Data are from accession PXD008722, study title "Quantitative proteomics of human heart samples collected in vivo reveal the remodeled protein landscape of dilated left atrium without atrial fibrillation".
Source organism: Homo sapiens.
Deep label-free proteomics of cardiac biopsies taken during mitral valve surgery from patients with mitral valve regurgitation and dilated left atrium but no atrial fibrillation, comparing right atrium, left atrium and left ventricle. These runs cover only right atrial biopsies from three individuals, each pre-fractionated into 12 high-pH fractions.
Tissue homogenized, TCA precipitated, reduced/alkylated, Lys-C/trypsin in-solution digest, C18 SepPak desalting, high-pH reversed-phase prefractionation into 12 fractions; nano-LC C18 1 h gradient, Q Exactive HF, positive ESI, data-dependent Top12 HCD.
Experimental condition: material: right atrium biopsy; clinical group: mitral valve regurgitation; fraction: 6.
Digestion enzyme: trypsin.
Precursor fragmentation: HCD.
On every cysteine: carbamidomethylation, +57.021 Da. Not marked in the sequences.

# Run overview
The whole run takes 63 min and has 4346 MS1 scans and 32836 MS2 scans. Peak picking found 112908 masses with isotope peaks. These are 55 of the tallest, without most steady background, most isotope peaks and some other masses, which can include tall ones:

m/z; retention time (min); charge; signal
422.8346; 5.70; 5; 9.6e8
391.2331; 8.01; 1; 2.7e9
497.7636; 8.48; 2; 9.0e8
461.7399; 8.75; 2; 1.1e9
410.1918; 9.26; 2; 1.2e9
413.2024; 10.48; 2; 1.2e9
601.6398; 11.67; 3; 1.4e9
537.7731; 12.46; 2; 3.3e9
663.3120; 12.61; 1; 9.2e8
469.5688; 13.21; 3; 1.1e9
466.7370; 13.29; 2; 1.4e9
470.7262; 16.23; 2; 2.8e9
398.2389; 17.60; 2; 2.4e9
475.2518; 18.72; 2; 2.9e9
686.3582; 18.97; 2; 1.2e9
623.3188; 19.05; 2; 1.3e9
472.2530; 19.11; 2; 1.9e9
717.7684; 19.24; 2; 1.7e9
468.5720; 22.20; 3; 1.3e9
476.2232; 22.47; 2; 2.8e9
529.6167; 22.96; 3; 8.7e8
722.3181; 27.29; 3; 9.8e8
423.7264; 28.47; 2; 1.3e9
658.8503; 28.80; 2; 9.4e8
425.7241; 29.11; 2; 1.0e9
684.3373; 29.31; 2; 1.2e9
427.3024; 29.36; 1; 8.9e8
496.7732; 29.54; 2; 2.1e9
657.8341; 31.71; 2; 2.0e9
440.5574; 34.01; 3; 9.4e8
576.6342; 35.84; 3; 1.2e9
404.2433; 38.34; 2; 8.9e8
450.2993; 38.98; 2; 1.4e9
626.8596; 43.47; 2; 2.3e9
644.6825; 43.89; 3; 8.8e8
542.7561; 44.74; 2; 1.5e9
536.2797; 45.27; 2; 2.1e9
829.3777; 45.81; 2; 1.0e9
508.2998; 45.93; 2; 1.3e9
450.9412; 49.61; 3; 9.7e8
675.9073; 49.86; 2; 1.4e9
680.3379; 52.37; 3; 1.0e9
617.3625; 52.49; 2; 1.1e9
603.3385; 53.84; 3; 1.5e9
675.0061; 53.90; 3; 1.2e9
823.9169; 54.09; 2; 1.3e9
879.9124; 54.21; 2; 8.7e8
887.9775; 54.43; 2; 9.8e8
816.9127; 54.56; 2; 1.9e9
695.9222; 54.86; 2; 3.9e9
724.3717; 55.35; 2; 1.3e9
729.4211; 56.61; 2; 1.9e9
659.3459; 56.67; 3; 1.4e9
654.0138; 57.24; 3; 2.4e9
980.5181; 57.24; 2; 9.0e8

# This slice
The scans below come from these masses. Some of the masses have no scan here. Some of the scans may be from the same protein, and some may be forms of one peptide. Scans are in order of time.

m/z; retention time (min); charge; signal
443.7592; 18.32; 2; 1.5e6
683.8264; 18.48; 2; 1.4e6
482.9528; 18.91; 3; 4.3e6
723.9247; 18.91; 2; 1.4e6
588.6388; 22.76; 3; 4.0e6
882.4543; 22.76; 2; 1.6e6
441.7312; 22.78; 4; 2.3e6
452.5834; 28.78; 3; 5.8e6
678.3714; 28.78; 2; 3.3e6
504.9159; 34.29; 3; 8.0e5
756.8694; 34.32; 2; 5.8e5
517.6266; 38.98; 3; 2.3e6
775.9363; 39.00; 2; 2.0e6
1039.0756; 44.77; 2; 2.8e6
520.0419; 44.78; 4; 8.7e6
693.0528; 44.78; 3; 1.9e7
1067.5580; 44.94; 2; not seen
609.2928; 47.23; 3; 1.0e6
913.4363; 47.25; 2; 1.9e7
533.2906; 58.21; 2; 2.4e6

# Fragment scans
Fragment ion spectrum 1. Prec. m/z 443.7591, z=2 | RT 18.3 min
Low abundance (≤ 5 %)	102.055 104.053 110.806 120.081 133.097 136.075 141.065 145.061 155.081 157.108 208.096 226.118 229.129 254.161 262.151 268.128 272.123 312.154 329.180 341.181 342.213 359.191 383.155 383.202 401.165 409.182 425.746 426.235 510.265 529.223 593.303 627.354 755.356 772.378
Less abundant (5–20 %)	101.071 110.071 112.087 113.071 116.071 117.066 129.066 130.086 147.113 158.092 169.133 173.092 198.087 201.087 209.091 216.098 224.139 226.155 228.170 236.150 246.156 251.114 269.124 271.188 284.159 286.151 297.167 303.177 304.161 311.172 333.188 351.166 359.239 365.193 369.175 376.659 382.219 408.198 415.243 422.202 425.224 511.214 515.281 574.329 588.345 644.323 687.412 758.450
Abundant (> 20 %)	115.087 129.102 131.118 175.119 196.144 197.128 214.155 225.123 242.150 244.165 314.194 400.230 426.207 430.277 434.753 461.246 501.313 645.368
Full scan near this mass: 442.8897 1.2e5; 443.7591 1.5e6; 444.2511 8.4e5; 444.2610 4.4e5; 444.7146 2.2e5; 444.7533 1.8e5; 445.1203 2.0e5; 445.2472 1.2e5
Assignment: QLGSAALAR
How sure: 0.99
Not ruled out: none
Interpreted peaks: 175.119 is y1, 246.156 is y2, 359.239 is y3, 430.277 is y4, 501.313 is y5, 588.345 is y6, 645.368 is y7, 758.450 is y8, 242.150 is b2, 157.108 is y1-H2O, 158.092 is y1-NH3, 229.129 is y2-NH3, 342.213 is y3-NH3, 627.354 is y7-H2O, 224.139 is b2-H2O, 225.123 is b2-NH3, 369.175 is b4-NH3, 510.265 is b6-H2O, 101.071 is a1, 214.155 is a2, 434.753 is parent-H2O++, 198.087 is int GSA-H2O, 216.098 is int GSA, 329.180 is int LGSA, 112.087 is imm(R-NH3)
Likely also present: EALLQASR, 2+, precursor 444.25. Ions: 201.087 is b2, 262.151 is y2, 333.188 is y3, 461.246 is y4, 574.329 is y5, 687.412 is y6

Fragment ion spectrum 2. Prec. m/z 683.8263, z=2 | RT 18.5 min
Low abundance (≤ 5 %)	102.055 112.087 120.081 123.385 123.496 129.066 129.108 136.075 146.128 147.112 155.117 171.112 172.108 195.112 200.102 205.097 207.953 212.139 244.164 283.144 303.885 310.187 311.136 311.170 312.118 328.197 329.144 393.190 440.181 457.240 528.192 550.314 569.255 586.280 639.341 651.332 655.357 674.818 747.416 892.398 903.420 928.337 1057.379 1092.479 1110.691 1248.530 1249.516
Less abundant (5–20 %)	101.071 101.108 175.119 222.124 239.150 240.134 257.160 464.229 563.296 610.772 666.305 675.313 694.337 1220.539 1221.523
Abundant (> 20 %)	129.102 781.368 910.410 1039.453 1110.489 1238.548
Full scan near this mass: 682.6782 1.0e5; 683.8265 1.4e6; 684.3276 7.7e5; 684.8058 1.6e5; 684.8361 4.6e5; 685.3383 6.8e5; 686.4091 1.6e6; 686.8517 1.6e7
Assignment: KQAEESMVASMR
How sure: 0.99
Not ruled out: none
Interpreted peaks: 175.119 is y1, 393.190 is y3, 464.229 is y4, 563.296 is y5, 694.337 is y6, 781.368 is y7, 910.410 is y8, 1039.453 is y9, 1110.489 is y10, 1238.548 is y11, 257.160 is b2, 328.197 is b3, 457.240 is b4, 586.280 is b5, 903.420 is b8, 892.398 is y8-H2O, 1092.479 is y10-H2O, 1220.539 is y11-H2O, 1221.523 is y11-NH3, 610.772 is y11-H2O++, 239.150 is b2-H2O, 240.134 is b2-NH3, 310.187 is b3-H2O, 311.170 is b3-NH3, 569.255 is b5-NH3, 101.108 is a1, 674.818 is parent-H2O++, 675.313 is parent-NH3++, 171.112 is int VA, 172.108 is int QA-CO, 200.102 is int QA, 311.136 is int QAE-H2O, 329.144 is int QAE, 101.071 is imm(Q), 102.055 is imm(E), 112.087 is imm(R-NH3)

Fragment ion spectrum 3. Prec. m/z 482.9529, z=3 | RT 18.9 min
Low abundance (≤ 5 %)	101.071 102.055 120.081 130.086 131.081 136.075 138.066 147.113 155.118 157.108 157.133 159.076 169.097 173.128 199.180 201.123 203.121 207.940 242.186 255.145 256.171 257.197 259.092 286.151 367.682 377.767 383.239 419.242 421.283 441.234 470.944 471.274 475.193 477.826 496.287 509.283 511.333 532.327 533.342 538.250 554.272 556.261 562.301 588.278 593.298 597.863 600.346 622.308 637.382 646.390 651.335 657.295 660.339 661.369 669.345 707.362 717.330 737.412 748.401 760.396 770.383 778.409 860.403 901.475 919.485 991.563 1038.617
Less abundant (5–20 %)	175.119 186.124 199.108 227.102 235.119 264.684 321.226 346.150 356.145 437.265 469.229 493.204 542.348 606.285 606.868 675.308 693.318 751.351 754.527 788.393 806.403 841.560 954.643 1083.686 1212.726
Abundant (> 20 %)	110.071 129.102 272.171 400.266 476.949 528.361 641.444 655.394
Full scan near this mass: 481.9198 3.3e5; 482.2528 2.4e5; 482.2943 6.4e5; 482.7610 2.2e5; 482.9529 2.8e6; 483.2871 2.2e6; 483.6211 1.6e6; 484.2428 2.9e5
Assignment: HPEELSLLKKPR
How sure: 0.99
Not ruled out: none
Interpreted peaks: 175.119 is y1, 272.171 is y2, 400.266 is y3, 528.361 is y4, 264.684 is y4++, 641.444 is y5, 321.226 is y5++, 754.527 is y6, 377.767 is y6++, 841.560 is y7, 421.283 is y7++, 954.643 is y8, 477.826 is y8++, 1083.686 is y9, 542.348 is y9++, 1212.726 is y10, 606.868 is y10++, 655.394 is y11++, 437.265 is y11+++, 235.119 is b2, 493.204 is b4, 606.285 is b5, 693.318 is b6, 806.403 is b7, 919.485 is b8, 157.108 is y1-H2O, 255.145 is y2-NH3, 383.239 is y3-NH3, 511.333 is y4-NH3, 256.171 is y4-NH3++, 533.342 is y9-H2O++, 597.863 is y10-H2O++, 646.390 is y11-H2O++, 346.150 is b3-H2O, 475.193 is b4-H2O, 588.278 is b5-H2O, 675.308 is b6-H2O, 788.393 is b7-H2O, 901.475 is b8-H2O, 778.409 is a7, 476.949 is parent-H2O+++, 173.128 is int LS-CO, 199.108 is int PE-CO, 201.123 is int LS, 227.102 is int PE, 242.186 is int LK, 257.197 is int KK, 259.092 is int EE, 356.145 is int PEE, 469.229 is int PEEL, 556.261 is int PEELS, 669.345 is int PEELSL, 102.055 is imm(E), 110.071 is imm(H)

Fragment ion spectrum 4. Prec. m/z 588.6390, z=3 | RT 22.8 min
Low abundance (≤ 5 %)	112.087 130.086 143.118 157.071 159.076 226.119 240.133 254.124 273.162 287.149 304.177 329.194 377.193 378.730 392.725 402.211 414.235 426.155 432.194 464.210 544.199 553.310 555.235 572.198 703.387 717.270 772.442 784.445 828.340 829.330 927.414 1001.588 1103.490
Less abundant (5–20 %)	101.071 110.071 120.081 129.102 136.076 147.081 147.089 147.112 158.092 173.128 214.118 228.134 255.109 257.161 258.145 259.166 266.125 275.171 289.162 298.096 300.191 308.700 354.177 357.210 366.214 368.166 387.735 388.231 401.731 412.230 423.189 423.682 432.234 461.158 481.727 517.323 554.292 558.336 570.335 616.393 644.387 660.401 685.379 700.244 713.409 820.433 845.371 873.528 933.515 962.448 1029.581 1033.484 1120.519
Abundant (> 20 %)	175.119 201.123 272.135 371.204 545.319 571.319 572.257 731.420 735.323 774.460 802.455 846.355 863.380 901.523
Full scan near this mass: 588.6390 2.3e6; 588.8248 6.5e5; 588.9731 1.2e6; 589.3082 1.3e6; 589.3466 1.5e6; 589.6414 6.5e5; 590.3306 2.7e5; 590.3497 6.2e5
Assignment: FRQIVSAVQYCHQK
How sure: 0.99
Not ruled out: none
Interpreted peaks: 147.112 is y1, 275.171 is y2, 412.230 is y3, 572.257 is y4, 735.323 is y5, 368.166 is y5++, 863.380 is y6, 432.194 is y6++, 962.448 is y7, 481.727 is y7++, 1033.484 is y8, 1120.519 is y9, 304.177 is b2, 432.234 is b3, 545.319 is b4, 273.162 is b4++, 644.387 is b5, 731.420 is b6, 366.214 is b6++, 802.455 is b7, 401.731 is b7++, 901.523 is b8, 1029.581 is b9, 129.102 is y1-H2O, 130.086 is y1-NH3, 257.161 is y2-H2O, 258.145 is y2-NH3, 555.235 is y4-NH3, 846.355 is y6-NH3, 423.682 is y6-NH3++, 1103.490 is y9-NH3, 287.149 is b2-NH3, 713.409 is b6-H2O, 357.210 is b6-H2O++, 784.445 is b7-H2O, 392.725 is b7-H2O++, 517.323 is a4, 616.393 is a5, 774.460 is a7, 873.528 is a8, 1001.588 is a9, 159.076 is int SA, 228.134 is int VQ, 266.125 is int HQ, 298.096 is int CH, 300.191 is int IVS, 426.155 is int CHQ, 461.158 is int YCH, 101.071 is imm(Q), 110.071 is imm(H), 112.087 is imm(R-NH3), 120.081 is imm(F), 136.076 is imm(Y)

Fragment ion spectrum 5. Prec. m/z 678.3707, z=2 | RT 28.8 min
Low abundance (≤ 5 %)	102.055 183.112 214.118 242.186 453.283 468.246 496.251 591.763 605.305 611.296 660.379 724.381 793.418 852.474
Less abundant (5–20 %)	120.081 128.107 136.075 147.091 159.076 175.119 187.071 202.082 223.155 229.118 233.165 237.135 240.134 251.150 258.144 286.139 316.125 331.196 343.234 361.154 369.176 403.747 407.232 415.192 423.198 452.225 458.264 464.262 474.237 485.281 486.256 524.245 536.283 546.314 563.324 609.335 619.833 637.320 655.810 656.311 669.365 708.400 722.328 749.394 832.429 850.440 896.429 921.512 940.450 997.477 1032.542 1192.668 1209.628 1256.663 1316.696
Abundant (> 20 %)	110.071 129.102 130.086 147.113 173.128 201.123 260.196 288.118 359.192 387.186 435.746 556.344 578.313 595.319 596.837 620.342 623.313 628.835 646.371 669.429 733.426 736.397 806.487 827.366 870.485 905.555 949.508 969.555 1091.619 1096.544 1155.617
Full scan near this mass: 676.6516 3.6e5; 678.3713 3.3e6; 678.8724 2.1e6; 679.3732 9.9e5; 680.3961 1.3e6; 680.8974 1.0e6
Assignment: VTGEVHIGGVM(ox)LK
How sure: 0.99
Not ruled out: none
Interpreted peaks: 147.113 is y1, 260.196 is y2, 407.232 is y3, 563.324 is y5, 620.342 is y6, 733.426 is y7, 870.485 is y8, 435.746 is y8++, 969.555 is y9, 485.281 is y9++, 1155.617 is y11, 578.313 is y11++, 1256.663 is y12, 628.835 is y12++, 201.123 is b2, 258.144 is b3, 387.186 is b4, 486.256 is b5, 623.313 is b6, 736.397 is b7, 793.418 is b8, 850.440 is b9, 949.508 is b10, 1096.544 is b11, 1209.628 is b12, 129.102 is y1-H2O, 130.086 is y1-NH3, 242.186 is y2-H2O, 343.234 is y3-CH4SO, 556.344 is y6-CH4SO, 669.429 is y7-CH4SO, 806.487 is y8-CH4SO, 403.747 is y8-CH4SO++, 905.555 is y9-CH4SO, 453.283 is y9-CH4SO++, 1091.619 is y11-CH4SO, 546.314 is y11-CH4SO++, 1192.668 is y12-CH4SO, 596.837 is y12-CH4SO++, 619.833 is y12-H2O++, 183.112 is b2-H2O, 240.134 is b3-H2O, 369.176 is b4-H2O, 468.246 is b5-H2O, 605.305 is b6-H2O, 832.429 is b9-H2O, 1032.542 is b11-CH4SO, 173.128 is a2, 359.192 is a4, 458.264 is a5, 595.319 is a6, 708.400 is a7, 921.512 is a10, 646.371 is parent-CH4SO++, 669.365 is parent-H2O++, 159.076 is int TG, 187.071 is int GE, 214.118 is int GGV, 223.155 is int HI-CO, 229.118 is int EV, 237.135 is int VH, 251.150 is int HI, 286.139 is int GEV, 288.118 is int TGE, 361.154 is int GGVM(ox), 423.198 is int GEVH, 102.055 is imm(E), 110.071 is imm(H)

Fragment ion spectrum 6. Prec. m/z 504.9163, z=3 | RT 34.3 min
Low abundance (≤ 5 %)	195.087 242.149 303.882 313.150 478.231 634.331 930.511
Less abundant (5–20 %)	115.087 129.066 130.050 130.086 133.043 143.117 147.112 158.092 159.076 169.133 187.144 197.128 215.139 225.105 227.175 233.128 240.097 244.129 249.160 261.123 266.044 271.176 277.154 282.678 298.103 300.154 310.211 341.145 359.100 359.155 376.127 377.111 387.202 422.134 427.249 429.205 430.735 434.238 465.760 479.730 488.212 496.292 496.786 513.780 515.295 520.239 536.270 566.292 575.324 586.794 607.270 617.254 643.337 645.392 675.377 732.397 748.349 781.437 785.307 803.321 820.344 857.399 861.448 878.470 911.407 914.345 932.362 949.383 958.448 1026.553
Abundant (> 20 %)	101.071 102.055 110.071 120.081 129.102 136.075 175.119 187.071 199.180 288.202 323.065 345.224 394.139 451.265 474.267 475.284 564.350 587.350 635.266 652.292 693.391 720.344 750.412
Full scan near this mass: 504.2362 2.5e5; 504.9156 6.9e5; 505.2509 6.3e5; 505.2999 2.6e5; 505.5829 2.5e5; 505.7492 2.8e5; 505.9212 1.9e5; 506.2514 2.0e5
Assignment: KN(deam)DFEQGELYLR
How sure: 0.99
Not ruled out: none
Interpreted peaks: 175.119 is y1, 288.202 is y2, 451.265 is y3, 564.350 is y4, 282.678 is y4++, 693.391 is y5, 750.412 is y6, 878.470 is y7, 244.129 is b2, 359.155 is b3, 635.266 is b5, 820.344 is b7, 949.383 is b8, 158.092 is y1-NH3, 271.176 is y2-NH3, 434.238 is y3-NH3, 675.377 is y5-H2O, 732.397 is y6-H2O, 861.448 is y7-NH3, 430.735 is y7-H2O++, 341.145 is b3-H2O, 488.212 is b4-H2O, 617.254 is b5-H2O, 803.321 is b7-NH3, 932.362 is b8-NH3, 607.270 is a5, 159.076 is int GE-CO, 187.071 is int GE, 249.160 is int LY-CO, 277.154 is int LY, 300.154 is int GEL, 101.071 is imm(Q), 102.055 is imm(E), 120.081 is imm(F), 136.075 is imm(Y)

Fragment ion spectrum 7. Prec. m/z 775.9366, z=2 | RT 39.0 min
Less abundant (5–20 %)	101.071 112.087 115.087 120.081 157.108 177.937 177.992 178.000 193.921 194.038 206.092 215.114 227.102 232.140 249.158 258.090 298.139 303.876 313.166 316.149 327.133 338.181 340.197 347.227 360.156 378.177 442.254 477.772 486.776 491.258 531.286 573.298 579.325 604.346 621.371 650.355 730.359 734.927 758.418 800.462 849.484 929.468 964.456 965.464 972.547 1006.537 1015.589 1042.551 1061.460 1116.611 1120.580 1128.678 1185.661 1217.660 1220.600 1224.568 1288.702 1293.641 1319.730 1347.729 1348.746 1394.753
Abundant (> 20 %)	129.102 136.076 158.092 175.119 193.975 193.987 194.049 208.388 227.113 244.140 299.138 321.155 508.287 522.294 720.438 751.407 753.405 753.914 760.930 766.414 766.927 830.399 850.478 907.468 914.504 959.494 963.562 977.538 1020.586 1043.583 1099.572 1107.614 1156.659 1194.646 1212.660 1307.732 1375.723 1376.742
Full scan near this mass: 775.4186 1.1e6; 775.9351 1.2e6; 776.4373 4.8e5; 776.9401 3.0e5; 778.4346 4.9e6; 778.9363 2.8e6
Assignment: SRLSSGLVTAALYGR
How sure: 0.99
Not ruled out: none
Interpreted peaks: 175.119 is y1, 232.140 is y2, 508.287 is y4, 579.325 is y5, 650.355 is y6, 751.407 is y7, 850.478 is y8, 963.562 is y9, 1020.586 is y10, 1107.614 is y11, 1194.646 is y12, 1307.732 is y13, 244.140 is b2, 531.286 is b5, 800.462 is b8, 972.547 is b10, 486.776 is b10++, 1043.583 is b11, 522.294 is b11++, 1156.659 is b12, 1319.730 is b13, 1376.742 is b14, 157.108 is y1-H2O, 158.092 is y1-NH3, 215.114 is y2-NH3, 378.177 is y3-NH3, 491.258 is y4-NH3, 227.113 is b2-NH3, 340.197 is b3-NH3, 442.254 is b9-H2O++, 477.772 is b10-H2O++, 1015.589 is a11, 1128.678 is a12, 766.927 is parent-H2O++, 112.087 is imm(R-NH3), 136.076 is imm(Y)

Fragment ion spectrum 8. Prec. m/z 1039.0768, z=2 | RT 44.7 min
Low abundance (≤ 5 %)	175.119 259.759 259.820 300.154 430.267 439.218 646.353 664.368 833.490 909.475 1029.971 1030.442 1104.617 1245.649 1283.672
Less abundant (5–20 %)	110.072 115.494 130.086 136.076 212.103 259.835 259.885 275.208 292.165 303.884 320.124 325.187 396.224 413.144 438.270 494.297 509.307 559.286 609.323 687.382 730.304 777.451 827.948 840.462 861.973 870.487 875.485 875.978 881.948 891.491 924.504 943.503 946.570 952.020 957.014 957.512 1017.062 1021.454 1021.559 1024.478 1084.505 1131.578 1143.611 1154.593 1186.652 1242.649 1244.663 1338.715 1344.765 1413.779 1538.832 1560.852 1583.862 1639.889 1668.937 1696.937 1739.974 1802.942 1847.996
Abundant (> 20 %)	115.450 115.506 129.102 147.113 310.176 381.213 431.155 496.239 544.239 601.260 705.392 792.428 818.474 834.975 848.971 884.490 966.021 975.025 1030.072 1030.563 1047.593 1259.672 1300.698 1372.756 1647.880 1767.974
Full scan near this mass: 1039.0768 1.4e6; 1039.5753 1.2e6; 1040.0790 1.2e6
Assignment: TSLSFLNRPDLPNLAYKK
How sure: 0.90
Not ruled out: none
Interpreted peaks: 147.113 is y1, 275.208 is y2, 438.270 is y3, 509.307 is y4, 833.490 is y7, 946.570 is y8, 1131.578 is b10, 1244.663 is b11, 1639.889 is b15, 1802.942 is b16, 966.021 is b17++, 129.102 is y1-H2O, 130.086 is y1-NH3, 957.014 is b17-H2O++, 957.512 is b17-NH3++, 1030.072 is parent-H2O++, 1030.563 is parent-NH3++, 136.076 is imm(Y)

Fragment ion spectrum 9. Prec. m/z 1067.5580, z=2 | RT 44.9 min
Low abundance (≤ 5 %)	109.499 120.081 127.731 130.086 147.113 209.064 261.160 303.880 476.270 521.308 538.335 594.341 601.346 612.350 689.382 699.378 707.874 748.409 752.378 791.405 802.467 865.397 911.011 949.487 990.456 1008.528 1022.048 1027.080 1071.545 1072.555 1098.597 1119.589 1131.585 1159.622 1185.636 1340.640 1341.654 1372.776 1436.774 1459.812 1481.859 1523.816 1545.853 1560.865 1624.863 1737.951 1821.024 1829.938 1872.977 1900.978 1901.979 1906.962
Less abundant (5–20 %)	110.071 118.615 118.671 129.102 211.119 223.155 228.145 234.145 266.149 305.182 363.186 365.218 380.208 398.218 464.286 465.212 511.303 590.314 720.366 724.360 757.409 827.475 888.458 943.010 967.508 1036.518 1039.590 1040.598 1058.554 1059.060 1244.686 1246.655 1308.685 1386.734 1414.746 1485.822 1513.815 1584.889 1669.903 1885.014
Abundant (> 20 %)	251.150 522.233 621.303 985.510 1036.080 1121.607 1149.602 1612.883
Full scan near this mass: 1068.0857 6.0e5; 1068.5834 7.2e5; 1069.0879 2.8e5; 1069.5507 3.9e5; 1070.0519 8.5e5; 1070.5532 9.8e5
Assignment: ARPYLFSNSLPPAVVGCASK
How sure: 0.99
Not ruled out: none
Interpreted peaks: 147.113 is y1, 234.145 is y2, 305.182 is y3, 465.212 is y4, 522.233 is y5, 621.303 is y6, 720.366 is y7, 791.405 is y8, 888.458 is y9, 985.510 is y10, 1098.597 is y11, 1185.636 is y12, 1906.962 is y18, 228.145 is b2, 601.346 is b5, 748.409 is b6, 949.487 is b8, 1036.518 is b9, 1149.602 is b10, 1246.655 is b11, 1414.746 is b13, 707.874 is b13++, 1513.815 is b14, 757.409 is b14++, 1612.883 is b15, 1669.903 is b16, 1829.938 is b17, 1900.978 is b18, 129.102 is y1-H2O, 130.086 is y1-NH3, 967.508 is y10-H2O, 211.119 is b2-NH3, 1131.585 is b10-H2O, 1008.528 is a9, 1121.607 is a10, 1485.822 is a14, 1584.889 is a15, 1872.977 is a18, 1058.554 is parent-H2O++, 261.160 is int LF, 266.149 is int PPA, 365.218 is int PPAV, 464.286 is int PPAVV, 521.308 is int PPAVVG, 120.081 is imm(F), 1059.060 is parent-H2O++ iso1, 1901.979 is b18 iso1

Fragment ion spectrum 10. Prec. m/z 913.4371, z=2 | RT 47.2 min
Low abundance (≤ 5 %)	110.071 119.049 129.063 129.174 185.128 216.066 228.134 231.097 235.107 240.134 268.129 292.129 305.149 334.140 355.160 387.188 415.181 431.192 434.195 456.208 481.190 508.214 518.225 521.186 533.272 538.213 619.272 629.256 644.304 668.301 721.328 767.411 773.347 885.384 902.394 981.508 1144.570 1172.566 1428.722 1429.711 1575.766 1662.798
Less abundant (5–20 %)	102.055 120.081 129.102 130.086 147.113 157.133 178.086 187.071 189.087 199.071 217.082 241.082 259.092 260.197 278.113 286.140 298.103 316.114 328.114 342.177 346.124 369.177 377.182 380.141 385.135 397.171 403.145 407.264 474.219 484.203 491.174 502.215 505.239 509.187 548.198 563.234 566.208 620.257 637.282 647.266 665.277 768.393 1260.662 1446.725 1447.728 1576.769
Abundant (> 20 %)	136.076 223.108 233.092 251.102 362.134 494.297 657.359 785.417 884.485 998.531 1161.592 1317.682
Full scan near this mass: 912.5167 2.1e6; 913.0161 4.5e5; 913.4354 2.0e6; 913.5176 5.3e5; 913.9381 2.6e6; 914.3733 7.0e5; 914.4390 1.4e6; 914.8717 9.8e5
Assignment: YSEEGVYNVQYSFIK
How sure: 0.99
Not ruled out: none
Interpreted peaks: 147.113 is y1, 260.197 is y2, 407.264 is y3, 494.297 is y4, 657.359 is y5, 785.417 is y6, 884.485 is y7, 998.531 is y8, 1161.592 is y9, 1260.662 is y10, 1317.682 is y11, 1446.725 is y12, 1575.766 is y13, 1662.798 is y14, 251.102 is b2, 380.141 is b3, 509.187 is b4, 566.208 is b5, 665.277 is b6, 129.102 is y1-H2O, 130.086 is y1-NH3, 767.411 is y6-H2O, 768.393 is y6-NH3, 981.508 is y8-NH3, 1144.570 is y9-NH3, 1428.722 is y12-H2O, 233.092 is b2-H2O, 362.134 is b3-H2O, 491.174 is b4-H2O, 548.198 is b5-H2O, 647.266 is b6-H2O, 223.108 is a2, 481.190 is a4, 538.213 is a5, 637.282 is a6, 187.071 is int EG, 189.087 is int SE-CO, 199.071 is int SE-H2O, 217.082 is int SE, 228.134 is int VQ, 231.097 is int EE-CO, 235.107 is int SF, 241.082 is int EE-H2O, 259.092 is int EE, 268.129 is int EGV-H2O, 278.113 is int YN, 286.140 is int EGV, 292.129 is int QY, 298.103 is int EEG-H2O, 316.114 is int EEG, 328.114 is int SEE-H2O, 342.177 is int NVQ, 346.124 is int SEE, 377.182 is int VYN, 403.145 is int SEEG, 415.181 is int EEGV, 505.239 is int YNVQ, 102.055 is imm(E), 120.081 is imm(F), 136.076 is imm(Y), 1447.728 is y12 iso1, 1576.769 is y13 iso1

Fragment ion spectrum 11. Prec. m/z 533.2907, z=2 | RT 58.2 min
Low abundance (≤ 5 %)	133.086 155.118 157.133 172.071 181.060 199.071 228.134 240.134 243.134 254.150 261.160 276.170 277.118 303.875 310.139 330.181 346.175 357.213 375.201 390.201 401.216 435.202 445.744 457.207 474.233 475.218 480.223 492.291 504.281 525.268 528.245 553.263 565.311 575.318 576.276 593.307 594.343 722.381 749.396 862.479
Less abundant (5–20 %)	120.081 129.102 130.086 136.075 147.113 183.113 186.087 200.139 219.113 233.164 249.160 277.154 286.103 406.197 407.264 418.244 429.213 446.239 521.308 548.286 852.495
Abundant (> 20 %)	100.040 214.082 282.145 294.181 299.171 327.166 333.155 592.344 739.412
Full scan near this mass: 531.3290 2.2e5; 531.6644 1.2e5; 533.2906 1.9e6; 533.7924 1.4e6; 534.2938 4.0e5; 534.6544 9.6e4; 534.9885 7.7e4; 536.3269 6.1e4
Assignment: (ac)-GNIFANLFK
How sure: 0.99
Not ruled out: none
Interpreted peaks: 147.113 is y1, 294.181 is y2, 407.264 is y3, 521.308 is y4, 261.160 is y4++, 592.344 is y5, 739.412 is y6, 852.495 is y7, 100.040 is b1, 214.082 is b2, 327.166 is b3, 474.233 is b4, 129.102 is y1-H2O, 130.086 is y1-NH3, 276.170 is y2-H2O, 277.154 is y2-NH3, 504.281 is y4-NH3, 575.318 is y5-NH3, 722.381 is y6-NH3, 310.139 is b3-NH3, 457.207 is b4-NH3, 528.245 is b5-NH3, 186.087 is a2, 299.171 is a3, 446.239 is a4, 200.139 is int NI-CO, 219.113 is int FA, 228.134 is int NI, 333.155 is int FAN, 375.201 is int NIF, 120.081 is imm(F)

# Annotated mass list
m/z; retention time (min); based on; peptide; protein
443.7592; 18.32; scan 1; QLGSAALAR; ARFGAP2
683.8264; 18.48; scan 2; KQAEESMVASMR; ARFGAP2
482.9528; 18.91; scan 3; HPEELSLLKKPR; FERMT2
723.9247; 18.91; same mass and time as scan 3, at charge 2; HPEELSLLKKPR; FERMT2
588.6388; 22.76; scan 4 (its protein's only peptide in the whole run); FRQIVSAVQYCHQK; MARK1 (or a close relative) (rests on one peptide)
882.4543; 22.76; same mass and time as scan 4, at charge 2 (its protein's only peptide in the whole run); FRQIVSAVQYCHQK; MARK1 (or a close relative) (rests on one peptide)
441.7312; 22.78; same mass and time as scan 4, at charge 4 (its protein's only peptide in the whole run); FRQIVSAVQYCHQK; MARK1 (or a close relative) (rests on one peptide)
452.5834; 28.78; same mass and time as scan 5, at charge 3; VTGEVHIGGVM(ox)LK; FERMT2
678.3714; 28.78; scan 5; VTGEVHIGGVM(ox)LK; FERMT2
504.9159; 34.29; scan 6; KN(deam)DFEQGELYLR; LACTB
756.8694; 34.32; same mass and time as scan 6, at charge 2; KN(deam)DFEQGELYLR; LACTB
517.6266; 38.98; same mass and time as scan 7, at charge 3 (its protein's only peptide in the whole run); SRLSSGLVTAALYGR; BTD (rests on one peptide)
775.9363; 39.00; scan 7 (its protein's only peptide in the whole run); SRLSSGLVTAALYGR; BTD (rests on one peptide)
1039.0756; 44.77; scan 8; TSLSFLNRPDLPNLAYKK; ABHD10
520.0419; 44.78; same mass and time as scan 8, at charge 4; TSLSFLNRPDLPNLAYKK; ABHD10
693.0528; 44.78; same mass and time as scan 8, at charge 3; TSLSFLNRPDLPNLAYKK; ABHD10
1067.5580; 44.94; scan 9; ARPYLFSNSLPPAVVGCASK; GCAT
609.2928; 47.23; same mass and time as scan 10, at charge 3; YSEEGVYNVQYSFIK; ABHD10
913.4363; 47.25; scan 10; YSEEGVYNVQYSFIK; ABHD10
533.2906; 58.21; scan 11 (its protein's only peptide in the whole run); (ac)-GNIFANLFK; ARF1 (rests on one peptide)

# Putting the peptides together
- Scans 1 and 2: 2 peptides of ADP-ribosylation factor GTPase-activating protein 2 (ARFGAP2, Q8N6H7). These scans cover residues 120-128 and 264-275 of its 521 residues.
- Scans 3 and 5: 2 peptides of Fermitin family homolog 2 (FERMT2, Q96AC1). These scans cover residues 35-47 and 134-145 of its 680 residues.
- Scans 8 and 10: 2 peptides of Palmitoyl-protein thioesterase ABHD10, mitochondrial (ABHD10, Q9NUJ1). These scans cover residues 53-70 and 209-223 of its 306 residues.